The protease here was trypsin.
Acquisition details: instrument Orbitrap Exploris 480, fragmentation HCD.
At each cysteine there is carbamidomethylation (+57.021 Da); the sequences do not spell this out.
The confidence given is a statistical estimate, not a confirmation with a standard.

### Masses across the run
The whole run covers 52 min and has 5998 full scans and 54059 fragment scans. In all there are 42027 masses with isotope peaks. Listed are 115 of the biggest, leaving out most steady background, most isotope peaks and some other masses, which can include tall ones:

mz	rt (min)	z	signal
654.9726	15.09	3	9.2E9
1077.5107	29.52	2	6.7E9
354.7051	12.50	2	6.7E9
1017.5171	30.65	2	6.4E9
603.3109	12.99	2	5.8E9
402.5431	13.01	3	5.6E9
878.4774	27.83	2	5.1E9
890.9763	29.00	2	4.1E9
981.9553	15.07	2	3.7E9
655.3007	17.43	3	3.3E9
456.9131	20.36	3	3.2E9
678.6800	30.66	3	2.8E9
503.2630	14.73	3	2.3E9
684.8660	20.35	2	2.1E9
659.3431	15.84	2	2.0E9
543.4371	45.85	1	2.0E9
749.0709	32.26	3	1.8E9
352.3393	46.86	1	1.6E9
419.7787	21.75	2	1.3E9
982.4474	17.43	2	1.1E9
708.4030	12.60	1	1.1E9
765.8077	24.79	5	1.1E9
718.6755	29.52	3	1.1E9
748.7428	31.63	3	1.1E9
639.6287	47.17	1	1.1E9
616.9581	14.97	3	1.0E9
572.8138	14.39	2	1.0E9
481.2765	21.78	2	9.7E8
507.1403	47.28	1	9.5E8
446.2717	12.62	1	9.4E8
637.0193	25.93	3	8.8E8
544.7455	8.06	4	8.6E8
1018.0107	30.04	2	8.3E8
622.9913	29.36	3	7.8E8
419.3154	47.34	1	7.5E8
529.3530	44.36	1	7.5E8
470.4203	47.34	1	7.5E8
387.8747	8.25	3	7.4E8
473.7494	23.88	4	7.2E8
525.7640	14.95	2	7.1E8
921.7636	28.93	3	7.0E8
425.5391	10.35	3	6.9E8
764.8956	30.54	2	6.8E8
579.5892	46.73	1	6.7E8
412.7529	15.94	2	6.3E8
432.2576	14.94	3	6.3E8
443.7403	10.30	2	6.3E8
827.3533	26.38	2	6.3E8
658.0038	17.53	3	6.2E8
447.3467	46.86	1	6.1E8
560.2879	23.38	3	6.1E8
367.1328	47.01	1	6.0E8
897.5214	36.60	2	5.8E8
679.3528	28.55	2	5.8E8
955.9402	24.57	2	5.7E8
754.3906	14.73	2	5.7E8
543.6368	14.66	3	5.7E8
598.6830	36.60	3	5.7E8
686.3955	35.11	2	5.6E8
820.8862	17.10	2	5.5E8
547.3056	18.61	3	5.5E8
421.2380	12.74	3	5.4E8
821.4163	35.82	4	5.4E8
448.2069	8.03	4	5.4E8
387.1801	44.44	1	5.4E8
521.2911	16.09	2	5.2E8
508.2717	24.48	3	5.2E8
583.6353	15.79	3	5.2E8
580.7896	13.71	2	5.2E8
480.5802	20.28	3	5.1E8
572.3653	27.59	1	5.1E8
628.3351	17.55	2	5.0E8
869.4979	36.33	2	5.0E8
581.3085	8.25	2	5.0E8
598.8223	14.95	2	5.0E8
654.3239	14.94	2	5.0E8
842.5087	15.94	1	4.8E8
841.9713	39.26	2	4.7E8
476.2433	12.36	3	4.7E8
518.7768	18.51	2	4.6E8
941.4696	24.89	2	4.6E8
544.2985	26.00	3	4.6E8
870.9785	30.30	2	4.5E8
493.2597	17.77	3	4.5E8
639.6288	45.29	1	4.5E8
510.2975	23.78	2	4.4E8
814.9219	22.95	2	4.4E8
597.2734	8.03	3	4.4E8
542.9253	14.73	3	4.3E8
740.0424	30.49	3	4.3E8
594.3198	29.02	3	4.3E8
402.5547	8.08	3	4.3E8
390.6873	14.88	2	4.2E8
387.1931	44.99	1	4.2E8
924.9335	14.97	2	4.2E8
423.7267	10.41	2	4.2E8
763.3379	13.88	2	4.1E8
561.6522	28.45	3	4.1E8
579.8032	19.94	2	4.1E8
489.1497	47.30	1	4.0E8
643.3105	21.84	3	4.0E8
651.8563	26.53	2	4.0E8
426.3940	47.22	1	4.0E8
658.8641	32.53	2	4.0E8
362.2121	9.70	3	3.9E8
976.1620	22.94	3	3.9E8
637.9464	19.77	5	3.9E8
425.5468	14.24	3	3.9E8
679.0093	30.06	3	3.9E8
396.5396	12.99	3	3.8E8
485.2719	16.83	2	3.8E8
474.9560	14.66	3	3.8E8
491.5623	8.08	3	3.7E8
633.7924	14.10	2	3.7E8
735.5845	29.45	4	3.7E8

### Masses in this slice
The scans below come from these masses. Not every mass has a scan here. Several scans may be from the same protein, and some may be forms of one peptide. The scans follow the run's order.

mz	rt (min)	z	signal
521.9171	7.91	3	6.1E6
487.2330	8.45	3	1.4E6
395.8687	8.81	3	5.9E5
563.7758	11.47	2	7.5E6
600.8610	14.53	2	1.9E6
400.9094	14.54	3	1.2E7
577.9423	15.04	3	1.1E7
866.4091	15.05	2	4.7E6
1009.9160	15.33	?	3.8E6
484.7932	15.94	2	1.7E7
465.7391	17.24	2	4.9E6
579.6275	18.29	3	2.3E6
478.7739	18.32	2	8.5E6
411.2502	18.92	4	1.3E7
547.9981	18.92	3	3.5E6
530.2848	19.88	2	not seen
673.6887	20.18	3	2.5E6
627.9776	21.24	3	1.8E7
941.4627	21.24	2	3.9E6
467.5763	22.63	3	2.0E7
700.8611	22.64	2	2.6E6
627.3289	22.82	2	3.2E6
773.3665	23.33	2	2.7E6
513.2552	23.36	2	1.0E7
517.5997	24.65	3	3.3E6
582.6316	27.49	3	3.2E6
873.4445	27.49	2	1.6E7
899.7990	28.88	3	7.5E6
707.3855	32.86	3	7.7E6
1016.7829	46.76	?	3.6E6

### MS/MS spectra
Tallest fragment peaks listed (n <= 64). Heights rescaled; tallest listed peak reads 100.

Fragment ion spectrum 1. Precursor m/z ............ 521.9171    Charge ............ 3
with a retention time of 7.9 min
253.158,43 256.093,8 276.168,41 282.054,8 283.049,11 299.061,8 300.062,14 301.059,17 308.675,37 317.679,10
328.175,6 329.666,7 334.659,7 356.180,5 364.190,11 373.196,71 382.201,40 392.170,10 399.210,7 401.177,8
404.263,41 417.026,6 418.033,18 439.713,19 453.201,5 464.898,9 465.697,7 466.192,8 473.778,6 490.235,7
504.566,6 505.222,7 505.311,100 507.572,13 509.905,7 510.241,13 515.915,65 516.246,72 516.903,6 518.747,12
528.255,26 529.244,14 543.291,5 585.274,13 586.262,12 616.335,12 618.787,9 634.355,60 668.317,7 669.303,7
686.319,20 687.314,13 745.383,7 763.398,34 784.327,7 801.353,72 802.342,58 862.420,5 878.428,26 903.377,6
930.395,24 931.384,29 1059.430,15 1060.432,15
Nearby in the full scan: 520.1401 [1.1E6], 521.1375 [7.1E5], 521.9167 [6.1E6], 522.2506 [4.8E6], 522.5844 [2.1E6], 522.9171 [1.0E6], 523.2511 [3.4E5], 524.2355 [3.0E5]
Proposed sequence: GNRAEGTDEETKTR
Confidence: 0.99
Not ruled out: none close
Marked peaks: y4^2+ at 253.158 | y2 at 276.168 | y5-18^2+ at 308.675 | y5^2+ at 317.679 | b3 at 328.175 | b7-18^2+ at 334.659 | y6-18^2+ at 373.196 | y6^2+ at 382.201 | b8-18^2+ at 392.170 | b4 at 399.210 | b8^2+ at 401.177 | y3 at 404.263 | y7^2+ at 439.713 | y12^3+ at 464.898 | b9^2+ at 465.697 | y8^2+ at 490.235 | y4 at 505.311 | b5-18 at 510.241 | precursor-18^3+ at 515.915 | precursor-17^3+ at 516.246 | y9^2+ at 518.747 | b5 at 528.255 | b6 at 585.274 | y5-18 at 616.335 | y11^2+ at 618.787 | y5 at 634.355 | b7-18 at 668.317 | b7-17 at 669.303 | b7 at 686.319 | y6-18 at 745.383 | y6 at 763.398 | b8-17 at 784.327 | b8 at 801.353 | y7 at 878.428 | b9 at 930.395 | b10 at 1059.430 | b10 M+1 at 1060.432

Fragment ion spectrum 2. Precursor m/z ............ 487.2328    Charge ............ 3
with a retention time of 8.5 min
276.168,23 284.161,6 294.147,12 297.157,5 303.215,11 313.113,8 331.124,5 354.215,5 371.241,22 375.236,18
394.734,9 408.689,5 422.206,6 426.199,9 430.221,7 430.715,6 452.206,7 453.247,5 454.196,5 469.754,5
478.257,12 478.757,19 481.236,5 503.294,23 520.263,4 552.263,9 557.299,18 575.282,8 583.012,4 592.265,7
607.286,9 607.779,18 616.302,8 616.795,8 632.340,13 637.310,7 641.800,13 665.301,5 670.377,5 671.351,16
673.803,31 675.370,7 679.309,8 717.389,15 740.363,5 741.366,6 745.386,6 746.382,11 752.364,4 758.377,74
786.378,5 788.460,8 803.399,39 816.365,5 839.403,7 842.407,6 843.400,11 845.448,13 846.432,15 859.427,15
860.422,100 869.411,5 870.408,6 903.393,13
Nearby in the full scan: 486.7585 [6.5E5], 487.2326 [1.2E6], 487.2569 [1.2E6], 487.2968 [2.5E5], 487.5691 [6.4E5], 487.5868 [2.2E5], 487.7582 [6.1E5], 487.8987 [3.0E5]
Proposed sequence: IDQSISHANAEM[Oxidation]K
Confidence: 0.99
Not ruled out: none close
Marked peaks: y2 at 294.147 | internal DQS-18 at 313.113 | internal DQS at 331.124 | y7^2+ at 408.689 | b4-18 at 426.199 | y8^2+ at 452.206 | precursor-18^3+ at 481.236 | y10-64^2+ at 520.263 | y10^2+ at 552.263 | b5 at 557.299 | y11-18^2+ at 607.286 | y11-17^2+ at 607.779 | y11^2+ at 616.302 | y12-17^2+ at 665.301 | y12^2+ at 673.803 | y6 at 679.309 | y7 at 816.365 | y8-64 at 839.403 | y8 at 903.393
Probable second peptide in the scan: LTSNGEPVR/2 at m/z 486.76, with y3 at 371.241 | y6 at 671.351 | y7 at 758.377 | y8 at 859.427

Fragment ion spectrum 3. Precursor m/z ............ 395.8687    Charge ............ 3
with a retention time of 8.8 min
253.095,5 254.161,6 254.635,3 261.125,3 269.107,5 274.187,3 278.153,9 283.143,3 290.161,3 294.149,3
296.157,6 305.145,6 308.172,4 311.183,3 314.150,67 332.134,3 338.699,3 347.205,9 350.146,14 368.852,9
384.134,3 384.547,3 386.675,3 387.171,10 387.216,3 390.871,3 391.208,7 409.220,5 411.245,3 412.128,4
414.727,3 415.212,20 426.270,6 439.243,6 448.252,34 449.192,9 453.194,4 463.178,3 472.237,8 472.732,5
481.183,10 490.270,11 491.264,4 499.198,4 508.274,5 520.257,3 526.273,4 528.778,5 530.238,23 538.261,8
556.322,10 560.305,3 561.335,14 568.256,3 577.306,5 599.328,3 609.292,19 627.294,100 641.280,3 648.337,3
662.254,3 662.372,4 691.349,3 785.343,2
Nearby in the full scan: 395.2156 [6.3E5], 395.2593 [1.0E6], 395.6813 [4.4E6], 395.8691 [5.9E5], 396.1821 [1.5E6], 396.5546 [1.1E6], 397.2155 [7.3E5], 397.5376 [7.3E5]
Proposed sequence: HAVTEASPM[Oxidation]VK
Confidence: 0.90
Not ruled out: none close
Marked peaks: b3-18 at 290.161 | b3 at 308.172 | b4-18 at 391.208 | b4 at 409.220 | y4-64 at 426.270 | y4 at 490.270 | b10^2+ at 520.257 | b5 at 538.261 | y5 at 577.306 | b6 at 609.292 | y6 at 648.337
Probable second peptide in the scan: RPGQSTITTAR/3 at m/z 396.55, with b2 at 254.161 | b3 at 311.183 | y3 at 347.205 | b4 at 439.243 | y4 at 448.252 | b5 at 526.273 | y5 at 561.335

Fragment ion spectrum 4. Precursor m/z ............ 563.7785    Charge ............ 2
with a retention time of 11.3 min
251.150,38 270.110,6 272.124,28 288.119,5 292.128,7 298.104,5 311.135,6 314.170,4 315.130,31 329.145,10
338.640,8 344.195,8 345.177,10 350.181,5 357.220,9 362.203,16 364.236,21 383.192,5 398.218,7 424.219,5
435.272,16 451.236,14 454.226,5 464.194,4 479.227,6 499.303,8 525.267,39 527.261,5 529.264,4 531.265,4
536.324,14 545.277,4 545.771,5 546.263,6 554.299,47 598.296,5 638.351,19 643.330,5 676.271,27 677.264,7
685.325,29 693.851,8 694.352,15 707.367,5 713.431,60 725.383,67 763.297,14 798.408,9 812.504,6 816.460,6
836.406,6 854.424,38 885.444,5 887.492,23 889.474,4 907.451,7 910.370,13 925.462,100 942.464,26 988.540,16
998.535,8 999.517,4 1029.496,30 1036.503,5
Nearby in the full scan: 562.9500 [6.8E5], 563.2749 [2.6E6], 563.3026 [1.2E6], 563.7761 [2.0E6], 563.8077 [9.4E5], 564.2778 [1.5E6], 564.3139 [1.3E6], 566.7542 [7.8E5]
Proposed sequence: PSGSISAEGHGK
Confidence: 0.90
Not ruled out: none close
Marked peaks: b4-18 at 311.135 | b4 at 329.145 | y4 at 398.218 | b5-18 at 424.219 | y5 at 527.261 | b6 at 529.264 | y6 at 598.296 | y7 at 685.325 | y8 at 798.408 | y9 at 885.444 | y10 at 942.464 | y11 at 1029.496
Probable second peptide in the scan: AEAESLYQSK/2 at m/z 563.27, with b3 at 272.124 | y3 at 362.203 | y4 at 525.267 | y5 at 638.351 | y6 at 725.383 | y7 at 854.424 | y8 at 925.462

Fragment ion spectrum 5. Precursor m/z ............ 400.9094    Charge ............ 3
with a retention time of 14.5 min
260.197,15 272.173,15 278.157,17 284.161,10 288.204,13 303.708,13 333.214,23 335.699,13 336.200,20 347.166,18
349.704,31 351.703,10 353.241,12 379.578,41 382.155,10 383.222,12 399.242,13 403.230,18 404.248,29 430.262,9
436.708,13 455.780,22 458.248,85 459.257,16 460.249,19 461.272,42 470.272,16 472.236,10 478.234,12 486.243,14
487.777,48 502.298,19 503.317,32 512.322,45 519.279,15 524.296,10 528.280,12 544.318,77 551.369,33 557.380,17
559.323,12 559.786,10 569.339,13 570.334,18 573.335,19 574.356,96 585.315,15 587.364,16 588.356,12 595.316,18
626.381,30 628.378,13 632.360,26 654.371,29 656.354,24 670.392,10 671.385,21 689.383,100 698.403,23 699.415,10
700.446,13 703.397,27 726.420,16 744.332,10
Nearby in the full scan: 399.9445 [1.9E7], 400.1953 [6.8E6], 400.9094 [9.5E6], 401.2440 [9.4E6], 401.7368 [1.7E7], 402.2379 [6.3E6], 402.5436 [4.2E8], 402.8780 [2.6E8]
Proposed sequence: LLRPAM[Oxidation]VAVSK
Confidence: 0.99
Not ruled out: none close
Marked peaks: y3 at 333.214 | b6^2+ at 349.704 | precursor-64^3+ at 379.578 | b7^2+ at 399.242 | y4 at 404.248 | y9-64^2+ at 455.780 | internal RPAM[Oxidation] at 472.236 | y9^2+ at 487.777 | y5 at 503.317 | y10-64^2+ at 512.322 | y10^2+ at 544.318 | b5 at 551.369 | b6 at 698.403
Probable second peptide in the scan: NKDGIPAVVER/3 at m/z 399.89, with y3 at 403.230 | y4 at 502.298 | b5 at 528.280 | y5 at 573.335 | y6 at 670.392

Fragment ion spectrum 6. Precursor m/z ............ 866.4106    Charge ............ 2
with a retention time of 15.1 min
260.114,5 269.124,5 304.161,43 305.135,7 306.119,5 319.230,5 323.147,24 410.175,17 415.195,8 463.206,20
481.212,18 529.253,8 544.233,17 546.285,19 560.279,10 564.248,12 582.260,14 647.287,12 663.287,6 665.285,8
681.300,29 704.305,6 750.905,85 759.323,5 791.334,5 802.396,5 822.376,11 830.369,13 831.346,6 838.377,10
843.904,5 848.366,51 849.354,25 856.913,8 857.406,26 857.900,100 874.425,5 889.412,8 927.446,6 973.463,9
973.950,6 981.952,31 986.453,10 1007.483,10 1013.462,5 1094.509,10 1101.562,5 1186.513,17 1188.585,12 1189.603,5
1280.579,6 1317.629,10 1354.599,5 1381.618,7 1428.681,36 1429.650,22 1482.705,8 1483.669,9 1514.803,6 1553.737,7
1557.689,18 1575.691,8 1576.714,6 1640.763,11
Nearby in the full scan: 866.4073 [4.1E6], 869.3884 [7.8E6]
Proposed sequence: REEESQVQAELEER
Confidence: 0.99
Not ruled out: none close
Marked peaks: b2-17 at 269.124 | y2 at 304.161 | b3 at 415.195 | b9^2+ at 529.253 | b4 at 544.233 | y4 at 546.285 | b6 at 759.323 | precursor-18^2+ at 857.406 | precursor-17^2+ at 857.900 | y7 at 874.425 | b8 at 986.453 | y9 at 1101.562 | b10 at 1186.513 | y10 at 1188.585 | y11 at 1317.629 | b12 at 1428.681 | y12-17 at 1429.650 | b13 at 1557.689 | y13 at 1575.691

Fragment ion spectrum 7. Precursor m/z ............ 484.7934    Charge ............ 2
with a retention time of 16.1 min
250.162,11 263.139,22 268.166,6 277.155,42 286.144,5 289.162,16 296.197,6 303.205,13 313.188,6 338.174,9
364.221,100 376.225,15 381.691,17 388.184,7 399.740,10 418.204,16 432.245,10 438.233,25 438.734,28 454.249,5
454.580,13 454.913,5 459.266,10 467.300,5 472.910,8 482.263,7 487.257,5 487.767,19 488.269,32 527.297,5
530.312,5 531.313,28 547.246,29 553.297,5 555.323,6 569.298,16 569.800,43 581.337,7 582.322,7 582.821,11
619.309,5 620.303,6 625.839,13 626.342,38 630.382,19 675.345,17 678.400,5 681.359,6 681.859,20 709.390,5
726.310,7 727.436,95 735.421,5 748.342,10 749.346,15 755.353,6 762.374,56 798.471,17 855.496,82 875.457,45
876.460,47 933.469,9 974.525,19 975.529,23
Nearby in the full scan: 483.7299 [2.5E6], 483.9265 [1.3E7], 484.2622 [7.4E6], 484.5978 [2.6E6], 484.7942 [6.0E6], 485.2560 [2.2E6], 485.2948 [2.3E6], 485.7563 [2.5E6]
Proposed sequence: IGAPVVEGVK
Confidence: 0.99
Not ruled out: none close
Marked peaks: internal APV at 268.166 | internal PVV at 296.197 | y3 at 303.205 | y7^2+ at 364.221 | y8^2+ at 399.740 | y4 at 432.245 | internal PVVEG at 482.263 | y5 at 531.313 | y6 at 630.382 | y7 at 727.436 | y8 at 798.471 | y9 at 855.496
Probable second peptide in the scan: AQIYVLSKEEGGR/3 at m/z 483.93, with y3 at 289.162 | b3 at 313.188 | y4 at 418.204 | y5 at 547.246 | y6 at 675.345 | y7 at 762.374 | y8 at 875.457 | y9 at 974.525

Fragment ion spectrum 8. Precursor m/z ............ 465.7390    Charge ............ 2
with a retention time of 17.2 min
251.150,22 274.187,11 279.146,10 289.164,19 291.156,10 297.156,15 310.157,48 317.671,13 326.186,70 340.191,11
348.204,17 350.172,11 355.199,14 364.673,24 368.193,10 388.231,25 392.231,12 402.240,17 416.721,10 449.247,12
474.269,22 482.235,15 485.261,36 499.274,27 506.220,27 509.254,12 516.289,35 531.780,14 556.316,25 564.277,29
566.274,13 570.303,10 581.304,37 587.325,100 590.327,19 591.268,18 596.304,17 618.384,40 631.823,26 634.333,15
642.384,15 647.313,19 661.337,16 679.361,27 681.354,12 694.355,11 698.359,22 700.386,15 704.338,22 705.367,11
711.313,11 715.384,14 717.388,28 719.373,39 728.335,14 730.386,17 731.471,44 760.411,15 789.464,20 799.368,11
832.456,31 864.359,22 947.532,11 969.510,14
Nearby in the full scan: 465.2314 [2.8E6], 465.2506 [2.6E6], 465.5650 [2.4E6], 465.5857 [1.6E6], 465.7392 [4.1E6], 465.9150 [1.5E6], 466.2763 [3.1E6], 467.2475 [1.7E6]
Proposed sequence: GPAAANVM[Oxidation]AI
Confidence: 0.90
Not ruled out: none close
Marked peaks: b4-18 at 279.146 | b4 at 297.156 | y3 at 350.172 | b5 at 368.193 | y4 at 449.247 | b6 at 482.235 | b7-17 at 564.277 | b7 at 581.304 | y6 at 634.333 | y7 at 705.367 | b8-17 at 711.313 | b8 at 728.335 | b9 at 799.368

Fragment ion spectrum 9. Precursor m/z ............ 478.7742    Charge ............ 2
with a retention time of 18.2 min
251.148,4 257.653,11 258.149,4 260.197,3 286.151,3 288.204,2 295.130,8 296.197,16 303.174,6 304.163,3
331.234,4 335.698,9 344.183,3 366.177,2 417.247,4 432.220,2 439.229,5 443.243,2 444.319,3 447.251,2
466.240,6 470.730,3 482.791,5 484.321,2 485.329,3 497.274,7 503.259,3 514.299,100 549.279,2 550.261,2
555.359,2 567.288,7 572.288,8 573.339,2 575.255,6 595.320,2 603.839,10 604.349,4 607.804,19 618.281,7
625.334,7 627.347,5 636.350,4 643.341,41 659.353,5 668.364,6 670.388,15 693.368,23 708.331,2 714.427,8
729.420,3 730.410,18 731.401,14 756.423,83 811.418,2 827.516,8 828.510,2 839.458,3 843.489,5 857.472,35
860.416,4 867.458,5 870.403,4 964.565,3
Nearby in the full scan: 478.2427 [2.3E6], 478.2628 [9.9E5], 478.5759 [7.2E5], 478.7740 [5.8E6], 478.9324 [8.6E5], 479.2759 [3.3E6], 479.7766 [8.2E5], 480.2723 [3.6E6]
Proposed sequence: VTLEPLER
Confidence: 0.99
Not ruled out: none close
Marked peaks: y4^2+ at 257.653 | y2-18 at 286.151 | b3-18 at 296.197 | y2 at 304.163 | internal TLE at 344.183 | y3 at 417.247 | y4-17 at 497.274 | y4 at 514.299 | y5-18 at 625.334 | y5 at 643.341 | y6 at 756.423 | y7-18 at 839.458 | y7 at 857.472

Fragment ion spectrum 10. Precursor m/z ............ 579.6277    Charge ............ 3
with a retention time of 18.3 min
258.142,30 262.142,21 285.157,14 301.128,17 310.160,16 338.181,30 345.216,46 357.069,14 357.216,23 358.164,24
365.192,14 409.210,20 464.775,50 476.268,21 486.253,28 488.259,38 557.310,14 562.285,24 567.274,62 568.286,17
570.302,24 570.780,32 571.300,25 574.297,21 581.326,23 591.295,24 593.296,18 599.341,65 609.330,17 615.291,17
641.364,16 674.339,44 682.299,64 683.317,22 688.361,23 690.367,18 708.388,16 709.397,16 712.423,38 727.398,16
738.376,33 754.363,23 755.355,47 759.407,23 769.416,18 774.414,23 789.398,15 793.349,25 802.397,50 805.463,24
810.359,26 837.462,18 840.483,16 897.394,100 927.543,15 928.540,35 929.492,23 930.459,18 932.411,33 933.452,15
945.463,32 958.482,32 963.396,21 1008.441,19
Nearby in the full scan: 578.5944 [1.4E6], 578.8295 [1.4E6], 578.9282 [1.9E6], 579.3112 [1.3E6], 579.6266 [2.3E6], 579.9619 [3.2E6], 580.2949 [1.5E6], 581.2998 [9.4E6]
Proposed sequence: LKDLEIQSQDGTFDK
Confidence: 0.99
Not ruled out: none close
Marked peaks: y2 at 262.142 | b3 at 357.216 | internal DLE at 358.164 | y3 at 409.210 | internal KDLE at 486.253 | y5 at 567.274 | b5-18 at 581.326 | b5 at 599.341 | y6 at 682.299 | b6 at 712.423 | b13^2+ at 738.376 | y7-17 at 793.349 | y7 at 810.359 | b7 at 840.483 | y8 at 897.394 | y9-17 at 1008.441

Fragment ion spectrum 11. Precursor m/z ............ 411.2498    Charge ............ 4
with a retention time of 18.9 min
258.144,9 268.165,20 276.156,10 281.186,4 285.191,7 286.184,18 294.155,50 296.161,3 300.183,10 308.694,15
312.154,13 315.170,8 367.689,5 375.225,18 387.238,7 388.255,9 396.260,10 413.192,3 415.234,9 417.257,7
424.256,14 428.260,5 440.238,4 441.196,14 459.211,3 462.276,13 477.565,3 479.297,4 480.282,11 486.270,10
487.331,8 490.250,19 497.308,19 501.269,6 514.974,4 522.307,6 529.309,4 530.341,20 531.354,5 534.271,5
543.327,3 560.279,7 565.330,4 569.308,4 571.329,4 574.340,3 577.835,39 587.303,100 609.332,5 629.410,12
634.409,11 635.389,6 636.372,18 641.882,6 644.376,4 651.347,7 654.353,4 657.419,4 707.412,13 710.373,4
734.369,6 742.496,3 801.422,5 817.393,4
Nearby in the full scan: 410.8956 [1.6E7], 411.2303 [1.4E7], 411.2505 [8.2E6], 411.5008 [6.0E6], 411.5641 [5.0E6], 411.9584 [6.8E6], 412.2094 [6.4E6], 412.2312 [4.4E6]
Proposed sequence: VFIKPGSGNIVINKR
Confidence: 0.99
Not ruled out: none close
Marked peaks: y7^3+ at 286.184 | y3 at 417.257 | y12^3+ at 428.260 | y14^3+ at 514.974 | y10^2+ at 529.309 | y4 at 530.341 | y11^2+ at 577.835 | y5 at 629.410 | y12^2+ at 641.882 | y6 at 742.496
Probable second peptide in the scan: TKPGLFPDVEK/3 at m/z 410.90, with y2 at 276.156 | y3 at 375.225 | y4 at 490.250 | b5 at 497.308 | y5 at 587.303 | b6 at 644.376 | y6 at 734.369

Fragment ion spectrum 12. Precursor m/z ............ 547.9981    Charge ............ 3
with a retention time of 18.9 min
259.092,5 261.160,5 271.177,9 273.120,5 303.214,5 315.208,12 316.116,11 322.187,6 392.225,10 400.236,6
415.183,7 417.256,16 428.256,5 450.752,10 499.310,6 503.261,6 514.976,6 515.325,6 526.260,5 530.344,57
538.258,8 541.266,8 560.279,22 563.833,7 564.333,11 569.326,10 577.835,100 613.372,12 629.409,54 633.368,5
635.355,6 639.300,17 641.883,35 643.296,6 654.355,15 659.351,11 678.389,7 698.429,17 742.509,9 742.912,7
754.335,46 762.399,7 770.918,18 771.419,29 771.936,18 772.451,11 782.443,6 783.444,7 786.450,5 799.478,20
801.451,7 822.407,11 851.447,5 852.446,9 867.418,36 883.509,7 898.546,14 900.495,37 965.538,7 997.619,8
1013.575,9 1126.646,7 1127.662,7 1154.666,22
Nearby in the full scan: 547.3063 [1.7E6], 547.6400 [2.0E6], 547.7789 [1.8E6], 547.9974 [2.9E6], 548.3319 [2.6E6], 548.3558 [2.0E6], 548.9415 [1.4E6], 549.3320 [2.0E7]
Same neutral mass as scan 11, at another charge and at about the same time. Recurring here: scan 11's y3, y4, y5, y11^2+, y12^2+, y12^3+ and y14^3+.
Proposed sequence: VFIKPGSGNIVINKR
Confidence: 0.99
Not ruled out: none close
Marked peaks: internal FI at 261.160 | y2 at 303.214 | y5^2+ at 315.208 | y3-17 at 400.236 | y3 at 417.256 | y12^3+ at 428.256 | b9^2+ at 450.752 | y14^3+ at 514.976 | internal PGSGNI at 526.260 | y4 at 530.344 | y11-17^2+ at 569.326 | y11^2+ at 577.835 | b12^2+ at 613.372 | y5 at 629.409 | y12-17^2+ at 633.368 | y12^2+ at 641.883 | y13^2+ at 698.429 | b8 at 786.450 | b9 at 900.495 | b10 at 1013.575 | y11 at 1154.666
Probable second peptide in the scan: VGEEVEVVGLRPTQK/3 at m/z 547.31, with b4 at 415.183 | b6 at 643.296 | y7 at 799.478 | y8 at 898.546 | y9 at 997.619

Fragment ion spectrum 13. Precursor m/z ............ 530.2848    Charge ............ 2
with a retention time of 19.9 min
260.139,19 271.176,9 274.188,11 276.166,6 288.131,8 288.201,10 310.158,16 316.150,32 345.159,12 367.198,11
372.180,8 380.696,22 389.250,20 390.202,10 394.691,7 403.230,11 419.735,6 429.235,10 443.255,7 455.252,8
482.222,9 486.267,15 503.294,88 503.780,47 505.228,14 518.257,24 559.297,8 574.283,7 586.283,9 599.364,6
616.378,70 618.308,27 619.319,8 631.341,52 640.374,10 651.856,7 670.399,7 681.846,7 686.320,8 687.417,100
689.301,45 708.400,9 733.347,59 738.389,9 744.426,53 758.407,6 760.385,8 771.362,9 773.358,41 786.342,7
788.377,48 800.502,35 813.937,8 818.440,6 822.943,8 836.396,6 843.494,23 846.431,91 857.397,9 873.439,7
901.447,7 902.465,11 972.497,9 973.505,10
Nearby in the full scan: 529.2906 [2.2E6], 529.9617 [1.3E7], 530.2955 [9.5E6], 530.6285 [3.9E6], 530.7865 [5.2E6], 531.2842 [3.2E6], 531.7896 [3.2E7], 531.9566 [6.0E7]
Proposed sequence: TDVLLDEVR
Confidence: 0.90
Not ruled out: none close
Marked peaks: y2 at 274.188 | b3 at 316.150 | y3 at 403.230 | b4 at 429.235 | y4 at 518.257 | y5 at 631.341 | y6 at 744.426 | y7 at 843.494
Probable second peptide in the scan: TTDKQDVLAINTIR/3 at m/z 529.96, with y2 at 288.201 | y3 at 389.250 | y4 at 503.294 | b5 at 574.283 | y5 at 616.378 | y6 at 687.417 | b7 at 788.377 | y7 at 800.502 | b9 at 972.497

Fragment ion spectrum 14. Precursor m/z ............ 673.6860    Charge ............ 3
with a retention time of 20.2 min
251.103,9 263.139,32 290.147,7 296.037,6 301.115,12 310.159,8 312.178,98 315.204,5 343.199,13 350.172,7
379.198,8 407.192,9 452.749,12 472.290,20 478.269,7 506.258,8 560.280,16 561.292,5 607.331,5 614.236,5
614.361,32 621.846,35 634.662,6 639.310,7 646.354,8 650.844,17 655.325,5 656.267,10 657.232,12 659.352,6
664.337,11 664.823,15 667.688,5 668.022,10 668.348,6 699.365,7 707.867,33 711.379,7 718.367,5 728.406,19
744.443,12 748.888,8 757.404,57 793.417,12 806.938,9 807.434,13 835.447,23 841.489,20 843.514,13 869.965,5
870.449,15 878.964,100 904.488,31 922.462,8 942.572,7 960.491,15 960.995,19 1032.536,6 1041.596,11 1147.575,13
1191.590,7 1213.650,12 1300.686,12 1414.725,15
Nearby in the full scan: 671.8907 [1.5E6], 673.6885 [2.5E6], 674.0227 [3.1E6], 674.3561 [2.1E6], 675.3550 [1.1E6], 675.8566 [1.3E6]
Proposed sequence: VYSGVVNSGDTVLNPVKDR
Confidence: 0.99
Not ruled out: none close
Marked peaks: internal YS at 251.103 | b2 at 263.139 | y2 at 290.147 | internal VKD at 343.199 | b3 at 350.172 | a4 at 379.198 | b4 at 407.192 | a5 at 478.269 | b5 at 506.258 | y11^2+ at 607.331 | y5 at 614.361 | y12^2+ at 650.844 | precursor-18^3+ at 667.688 | precursor-18^3+ M+1 at 668.022 | y13^2+ at 707.867 | y6-17 at 711.379 | y6 at 728.406 | y14-17^2+ at 748.888 | y14^2+ at 757.404 | y15^2+ at 806.938 | y15^2+ M+1 at 807.434 | y16^2+ at 835.447 | y7 at 841.489 | y17-18^2+ at 869.965 | y17-17^2+ at 870.449 | y17^2+ at 878.964 | y18^2+ at 960.491 | y18^2+ M+1 at 960.995 | y9 at 1041.596 | y11 at 1213.650 | y12 at 1300.686 | y13 at 1414.725

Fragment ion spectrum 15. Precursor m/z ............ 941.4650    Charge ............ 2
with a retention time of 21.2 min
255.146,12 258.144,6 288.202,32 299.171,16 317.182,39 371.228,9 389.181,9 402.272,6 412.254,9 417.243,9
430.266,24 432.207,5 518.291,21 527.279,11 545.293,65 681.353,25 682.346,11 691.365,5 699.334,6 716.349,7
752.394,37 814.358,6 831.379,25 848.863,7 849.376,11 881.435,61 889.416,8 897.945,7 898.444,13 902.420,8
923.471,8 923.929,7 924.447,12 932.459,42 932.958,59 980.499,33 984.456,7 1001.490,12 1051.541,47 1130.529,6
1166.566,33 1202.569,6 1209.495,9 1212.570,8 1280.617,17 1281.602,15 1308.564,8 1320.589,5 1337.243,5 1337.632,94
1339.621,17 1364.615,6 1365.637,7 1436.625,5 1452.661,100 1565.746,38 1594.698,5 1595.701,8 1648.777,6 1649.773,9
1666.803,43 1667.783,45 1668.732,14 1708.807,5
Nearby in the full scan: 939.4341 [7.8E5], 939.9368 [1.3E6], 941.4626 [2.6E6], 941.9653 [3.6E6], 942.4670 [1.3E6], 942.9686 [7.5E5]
Proposed sequence: SKTINGNDAVEAYTELR picked at isotope +1
Confidence: 0.90
Not ruled out: none close
Marked peaks: y2 at 288.202 | b3-18 at 299.171 | b3 at 317.182 | a4 at 402.272 | b4-18 at 412.254 | y3 at 417.243 | b4 at 430.266 | y4 at 518.291 | b5-17 at 527.279 | y5 at 681.353 | y6 at 752.394 | y7 at 881.435 | precursor-17^2+ at 932.459 | precursor-17^2+ M+1 at 932.958 | y8 at 980.499 | y9 at 1051.541 | y10 at 1166.566 | y11 at 1280.617 | y12 at 1337.632 | y15-17 at 1648.777 | y15-17 M+1 at 1649.773

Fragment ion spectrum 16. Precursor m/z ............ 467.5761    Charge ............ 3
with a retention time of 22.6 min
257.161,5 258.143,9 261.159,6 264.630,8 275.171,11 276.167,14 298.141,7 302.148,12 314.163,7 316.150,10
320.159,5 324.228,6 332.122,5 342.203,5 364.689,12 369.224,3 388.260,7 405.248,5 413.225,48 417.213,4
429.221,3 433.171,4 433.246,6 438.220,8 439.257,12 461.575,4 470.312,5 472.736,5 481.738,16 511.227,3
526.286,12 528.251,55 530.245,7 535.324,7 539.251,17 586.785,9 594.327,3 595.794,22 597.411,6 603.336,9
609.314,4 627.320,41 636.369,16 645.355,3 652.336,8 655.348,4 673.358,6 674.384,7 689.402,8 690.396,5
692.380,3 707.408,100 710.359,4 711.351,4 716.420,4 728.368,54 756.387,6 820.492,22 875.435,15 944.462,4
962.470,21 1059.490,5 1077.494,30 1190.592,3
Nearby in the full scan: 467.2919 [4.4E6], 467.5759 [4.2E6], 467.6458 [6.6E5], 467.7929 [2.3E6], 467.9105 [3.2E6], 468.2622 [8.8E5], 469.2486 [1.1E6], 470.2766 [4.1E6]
Proposed sequence: PLLDSFTVDHTR
Confidence: 0.99
Not ruled out: none close
Marked peaks: y4^2+ at 264.630 | y2 at 276.167 | internal LDS-18 at 298.141 | y5^2+ at 314.163 | internal LDS at 316.150 | b3 at 324.228 | internal LLD at 342.203 | y6^2+ at 364.689 | y3 at 413.225 | y7-18^2+ at 429.221 | y7^2+ at 438.220 | b4 at 439.257 | precursor-18^3+ at 461.575 | y8-18^2+ at 472.736 | y8^2+ at 481.738 | y4-17 at 511.227 | b5 at 526.286 | y4 at 528.251 | y9-18^2+ at 530.245 | y9^2+ at 539.251 | y10-18^2+ at 586.785 | y10^2+ at 595.794 | y5-18 at 609.314 | y5 at 627.320 | y11^2+ at 652.336 | b6-18 at 655.348 | b6 at 673.358 | y6-18 at 710.359 | y6 at 728.368 | b7-18 at 756.387 | y7 at 875.435 | y8-18 at 944.462 | y8 at 962.470 | y9-18 at 1059.490 | y9 at 1077.494
Probable second peptide in the scan: LLATFIQK/2 at m/z 467.29, with y2 at 275.171 | y4 at 535.324 | y5 at 636.369 | y6 at 707.408 | y7 at 820.492

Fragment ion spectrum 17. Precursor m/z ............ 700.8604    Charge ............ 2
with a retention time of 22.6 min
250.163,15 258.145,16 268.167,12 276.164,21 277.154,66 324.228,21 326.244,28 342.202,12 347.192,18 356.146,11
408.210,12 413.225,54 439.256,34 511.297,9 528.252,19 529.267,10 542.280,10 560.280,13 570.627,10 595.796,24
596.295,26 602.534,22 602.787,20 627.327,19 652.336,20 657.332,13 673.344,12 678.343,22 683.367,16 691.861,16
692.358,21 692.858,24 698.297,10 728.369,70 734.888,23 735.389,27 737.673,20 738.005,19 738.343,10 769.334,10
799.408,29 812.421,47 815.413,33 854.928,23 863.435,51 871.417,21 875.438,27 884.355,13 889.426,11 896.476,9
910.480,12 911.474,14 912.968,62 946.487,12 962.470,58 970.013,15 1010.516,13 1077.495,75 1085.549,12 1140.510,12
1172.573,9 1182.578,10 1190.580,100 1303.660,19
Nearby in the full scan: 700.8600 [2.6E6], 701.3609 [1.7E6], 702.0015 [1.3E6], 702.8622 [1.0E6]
Same neutral mass as scan 16, at another charge and at about the same time. Recurring here: scan 16's y4, y5, y6, y7, y8, y9, y10^2+ and y11^2+.
Proposed sequence: PLLDSFTVDHTR
Confidence: 0.99
Not ruled out: none close
Marked peaks: y2 at 276.164 | b3 at 324.228 | internal LLD at 342.202 | y3 at 413.225 | b4 at 439.256 | y4 at 528.252 | y10^2+ at 595.796 | y10^2+ M+1 at 596.295 | y5 at 627.327 | y11^2+ at 652.336 | precursor-18^2+ at 691.861 | precursor-18^2+ M+1 at 692.358 | precursor-18^2+ M+2 at 692.858 | y6 at 728.369 | y7 at 875.438 | y8 at 962.470 | y9 at 1077.495 | y10-18 at 1172.573 | y10 at 1190.580 | y11 at 1303.660

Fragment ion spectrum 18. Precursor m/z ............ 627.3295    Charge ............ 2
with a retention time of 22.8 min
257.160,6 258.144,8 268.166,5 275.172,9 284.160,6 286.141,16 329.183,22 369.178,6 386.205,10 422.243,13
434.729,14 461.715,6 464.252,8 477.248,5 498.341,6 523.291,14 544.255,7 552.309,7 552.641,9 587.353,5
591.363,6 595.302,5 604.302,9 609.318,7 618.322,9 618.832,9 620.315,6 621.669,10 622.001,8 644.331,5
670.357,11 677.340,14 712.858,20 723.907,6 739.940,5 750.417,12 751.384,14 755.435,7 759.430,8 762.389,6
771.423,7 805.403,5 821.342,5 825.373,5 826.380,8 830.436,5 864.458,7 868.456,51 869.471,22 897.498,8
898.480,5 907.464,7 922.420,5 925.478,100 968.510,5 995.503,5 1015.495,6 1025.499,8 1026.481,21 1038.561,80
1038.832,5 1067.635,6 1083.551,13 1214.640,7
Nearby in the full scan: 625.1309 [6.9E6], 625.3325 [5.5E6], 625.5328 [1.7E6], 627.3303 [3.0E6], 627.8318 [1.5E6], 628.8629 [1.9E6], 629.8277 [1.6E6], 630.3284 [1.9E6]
Proposed sequence: AVDAFYALQQK
Confidence: 0.90
Not ruled out: none close
Marked peaks: y2-18 at 257.160 | a3 at 258.144 | y2 at 275.172 | b3 at 286.141 | y3-17 at 386.205 | y5 at 587.353 | precursor-18^2+ at 618.322 | y6 at 750.417 | y9 at 1083.551

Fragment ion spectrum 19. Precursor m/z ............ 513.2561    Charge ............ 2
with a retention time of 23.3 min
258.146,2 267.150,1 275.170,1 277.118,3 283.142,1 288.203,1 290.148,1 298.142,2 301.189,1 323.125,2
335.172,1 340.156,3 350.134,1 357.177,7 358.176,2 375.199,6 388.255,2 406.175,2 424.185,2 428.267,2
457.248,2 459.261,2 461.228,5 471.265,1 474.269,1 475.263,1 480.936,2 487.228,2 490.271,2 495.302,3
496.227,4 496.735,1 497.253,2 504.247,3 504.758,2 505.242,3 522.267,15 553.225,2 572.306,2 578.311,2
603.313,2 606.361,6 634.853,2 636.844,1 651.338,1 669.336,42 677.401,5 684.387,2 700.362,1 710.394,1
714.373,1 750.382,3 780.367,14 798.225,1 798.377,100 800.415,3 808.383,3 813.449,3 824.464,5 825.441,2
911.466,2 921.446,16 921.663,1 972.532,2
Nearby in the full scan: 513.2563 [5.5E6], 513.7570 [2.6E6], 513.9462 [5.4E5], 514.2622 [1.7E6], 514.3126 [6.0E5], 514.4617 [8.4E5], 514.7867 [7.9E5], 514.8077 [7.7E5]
Proposed sequence: NIEFFEAR
Confidence: 0.98
Not ruled out: none close
Marked peaks: internal EF at 277.118 | y5^2+ at 335.172 | b3 at 357.177 | y3-17 at 358.176 | y3 at 375.199 | internal EFF-18 at 406.175 | internal EFF at 424.185 | b4 at 504.247 | y4-17 at 505.242 | y4 at 522.267 | y5 at 669.336 | y6 at 798.377 | y7 at 911.466

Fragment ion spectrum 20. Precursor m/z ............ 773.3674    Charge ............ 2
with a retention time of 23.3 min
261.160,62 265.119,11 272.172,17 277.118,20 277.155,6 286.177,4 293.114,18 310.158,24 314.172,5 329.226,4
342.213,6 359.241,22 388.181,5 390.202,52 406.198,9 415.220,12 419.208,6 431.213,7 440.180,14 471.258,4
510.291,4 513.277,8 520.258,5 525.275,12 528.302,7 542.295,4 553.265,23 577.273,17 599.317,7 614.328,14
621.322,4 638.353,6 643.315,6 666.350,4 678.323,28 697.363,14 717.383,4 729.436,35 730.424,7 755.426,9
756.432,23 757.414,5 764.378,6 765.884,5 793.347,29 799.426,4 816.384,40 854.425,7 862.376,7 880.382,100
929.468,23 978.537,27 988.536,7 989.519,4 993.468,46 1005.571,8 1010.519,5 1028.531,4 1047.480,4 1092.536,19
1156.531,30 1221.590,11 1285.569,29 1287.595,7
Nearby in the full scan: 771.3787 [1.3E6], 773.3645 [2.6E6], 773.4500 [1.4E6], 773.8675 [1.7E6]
Proposed sequence: LFEYLSDTGTM[Oxidation]PR
Confidence: 0.99
Not ruled out: none close
Marked peaks: b2 at 261.160 | internal EY-28 at 265.119 | y2 at 272.172 | internal FE at 277.118 | internal YL at 277.155 | internal EY at 293.114 | b3 at 390.202 | internal EYL at 406.198 | y3 at 419.208 | internal FEY at 440.180 | y5-64 at 513.277 | y4 at 520.258 | b4 at 553.265 | y5 at 577.273 | y6-64 at 614.328 | a5 at 638.353 | b5 at 666.350 | y6 at 678.323 | y7 at 793.347 | y8-64 at 816.384 | y8-18 at 862.376 | y8 at 880.382 | y9-64 at 929.468 | y9 at 993.468 | y10-64 at 1092.536 | y10 at 1156.531 | y11 at 1285.569

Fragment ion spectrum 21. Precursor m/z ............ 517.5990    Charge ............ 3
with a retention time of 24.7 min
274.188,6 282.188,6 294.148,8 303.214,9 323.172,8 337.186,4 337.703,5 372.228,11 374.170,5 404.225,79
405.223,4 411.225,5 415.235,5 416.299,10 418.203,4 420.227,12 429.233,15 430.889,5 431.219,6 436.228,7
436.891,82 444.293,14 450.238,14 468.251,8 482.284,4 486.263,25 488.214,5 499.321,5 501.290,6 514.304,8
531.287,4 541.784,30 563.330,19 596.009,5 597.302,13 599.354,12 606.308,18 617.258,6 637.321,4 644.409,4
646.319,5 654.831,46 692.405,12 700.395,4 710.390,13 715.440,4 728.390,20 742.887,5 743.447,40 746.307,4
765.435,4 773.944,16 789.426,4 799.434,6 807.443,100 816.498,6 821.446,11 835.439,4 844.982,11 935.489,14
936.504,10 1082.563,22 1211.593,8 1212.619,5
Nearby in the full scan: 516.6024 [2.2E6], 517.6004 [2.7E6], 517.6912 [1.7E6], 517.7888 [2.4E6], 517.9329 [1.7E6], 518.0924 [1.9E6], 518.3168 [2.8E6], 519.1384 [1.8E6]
Proposed sequence: ELPEFNEEFIKR
Confidence: 0.99
Not ruled out: none close
Marked peaks: y4^2+ at 282.188 | y2 at 303.214 | y5-18^2+ at 337.703 | internal PEF at 374.170 | y6^2+ at 411.225 | y3 at 416.299 | y10^3+ at 436.891 | y7^2+ at 468.251 | internal PEFN at 488.214 | y8^2+ at 541.784 | y9-18^2+ at 597.302 | y9^2+ at 606.308 | internal PEFNE at 617.258 | y10-17^2+ at 646.319 | y10^2+ at 654.831 | y5 at 692.405 | y6 at 821.446 | y7 at 935.489 | y8 at 1082.563 | y9 at 1211.593

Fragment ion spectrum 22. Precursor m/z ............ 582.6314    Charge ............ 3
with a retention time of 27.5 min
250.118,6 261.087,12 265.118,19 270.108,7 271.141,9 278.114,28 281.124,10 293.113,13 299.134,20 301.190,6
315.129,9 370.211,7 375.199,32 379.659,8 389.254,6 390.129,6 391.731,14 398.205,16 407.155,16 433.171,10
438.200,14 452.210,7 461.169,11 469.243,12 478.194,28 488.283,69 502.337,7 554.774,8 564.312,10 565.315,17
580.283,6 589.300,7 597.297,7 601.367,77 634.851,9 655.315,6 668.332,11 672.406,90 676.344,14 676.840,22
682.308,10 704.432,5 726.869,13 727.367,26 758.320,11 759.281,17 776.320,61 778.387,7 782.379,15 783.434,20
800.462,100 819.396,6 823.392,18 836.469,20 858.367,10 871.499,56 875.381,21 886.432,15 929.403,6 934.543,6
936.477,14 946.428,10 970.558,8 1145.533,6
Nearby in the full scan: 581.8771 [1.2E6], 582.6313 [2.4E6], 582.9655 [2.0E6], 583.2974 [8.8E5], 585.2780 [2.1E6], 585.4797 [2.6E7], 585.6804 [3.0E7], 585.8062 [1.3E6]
Proposed sequence: YNEAPSNVAQAIIEAR
Confidence: 0.99
Not ruled out: none close
Marked peaks: a2 at 250.118 | b2-17 at 261.087 | internal AQA at 271.141 | b2 at 278.114 | internal PSN-18 at 281.124 | internal PSN at 299.134 | y5^2+ at 301.190 | internal NEA at 315.129 | internal VAQA at 370.211 | y3 at 375.199 | b3-17 at 390.129 | y7-18^2+ at 391.731 | internal PSNV at 398.205 | b3 at 407.155 | b4-17 at 461.169 | internal PSNVA at 469.243 | b4 at 478.194 | y4 at 488.283 | internal PSNVAQ at 597.297 | y5 at 601.367 | y12^2+ at 634.851 | y6 at 672.406 | b7-18 at 758.320 | b7 at 776.320 | y7-17 at 783.434 | y7 at 800.462 | b8-17 at 858.367 | y8 at 871.499 | b8 at 875.381 | b9-17 at 929.403 | b9 at 946.428 | y9 at 970.558 | b11 at 1145.533

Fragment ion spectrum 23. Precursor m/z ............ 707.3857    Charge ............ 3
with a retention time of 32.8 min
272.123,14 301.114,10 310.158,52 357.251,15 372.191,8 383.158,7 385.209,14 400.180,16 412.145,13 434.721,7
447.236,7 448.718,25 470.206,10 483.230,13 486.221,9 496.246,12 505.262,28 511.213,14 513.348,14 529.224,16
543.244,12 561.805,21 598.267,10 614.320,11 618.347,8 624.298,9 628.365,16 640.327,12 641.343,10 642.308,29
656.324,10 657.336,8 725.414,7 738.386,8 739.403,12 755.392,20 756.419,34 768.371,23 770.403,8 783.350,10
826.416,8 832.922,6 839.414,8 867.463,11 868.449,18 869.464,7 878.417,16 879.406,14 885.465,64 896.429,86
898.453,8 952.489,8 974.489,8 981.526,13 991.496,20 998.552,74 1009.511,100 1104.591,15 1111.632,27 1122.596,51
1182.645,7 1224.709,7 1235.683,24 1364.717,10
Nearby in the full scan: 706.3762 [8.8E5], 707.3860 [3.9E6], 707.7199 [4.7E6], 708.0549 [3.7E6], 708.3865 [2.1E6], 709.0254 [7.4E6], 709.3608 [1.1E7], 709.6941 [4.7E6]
Proposed sequence: no reliable match

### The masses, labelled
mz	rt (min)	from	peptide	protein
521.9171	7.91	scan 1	GNRAEGTDEETKTR	-
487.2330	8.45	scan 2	IDQSISHANAEM[Oxidation]K	-
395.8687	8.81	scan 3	HAVTEASPM[Oxidation]VK	-
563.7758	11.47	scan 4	PSGSISAEGHGK	-
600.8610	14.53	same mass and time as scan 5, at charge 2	LLRPAM[Oxidation]VAVSK	-
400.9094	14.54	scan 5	LLRPAM[Oxidation]VAVSK	-
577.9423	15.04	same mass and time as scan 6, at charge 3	REEESQVQAELEER	-
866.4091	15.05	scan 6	REEESQVQAELEER	-
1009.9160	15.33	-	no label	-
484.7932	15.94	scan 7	IGAPVVEGVK	-
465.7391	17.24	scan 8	GPAAANVM[Oxidation]AI	-
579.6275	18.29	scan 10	LKDLEIQSQDGTFDK	-
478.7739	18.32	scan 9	VTLEPLER	-
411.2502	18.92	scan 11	VFIKPGSGNIVINKR	-
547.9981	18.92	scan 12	VFIKPGSGNIVINKR	-
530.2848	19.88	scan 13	TDVLLDEVR	-
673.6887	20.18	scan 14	VYSGVVNSGDTVLNPVKDR	-
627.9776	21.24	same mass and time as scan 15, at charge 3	SKTINGNDAVEAYTELR picked at isotope +1	2-oxoisovalerate dehydrogenase subunit alpha (Q1D3P1)
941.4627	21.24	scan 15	SKTINGNDAVEAYTELR picked at isotope +1	2-oxoisovalerate dehydrogenase subunit alpha (Q1D3P1)
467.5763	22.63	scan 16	PLLDSFTVDHTR	-
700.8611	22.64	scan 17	PLLDSFTVDHTR	-
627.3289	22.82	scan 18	AVDAFYALQQK	-
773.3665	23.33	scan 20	LFEYLSDTGTM[Oxidation]PR	-
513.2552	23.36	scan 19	NIEFFEAR	-
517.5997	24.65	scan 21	ELPEFNEEFIKR	-
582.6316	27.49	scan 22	YNEAPSNVAQAIIEAR	-
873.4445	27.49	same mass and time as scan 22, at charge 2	YNEAPSNVAQAIIEAR	-
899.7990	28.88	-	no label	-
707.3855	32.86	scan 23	no label	-
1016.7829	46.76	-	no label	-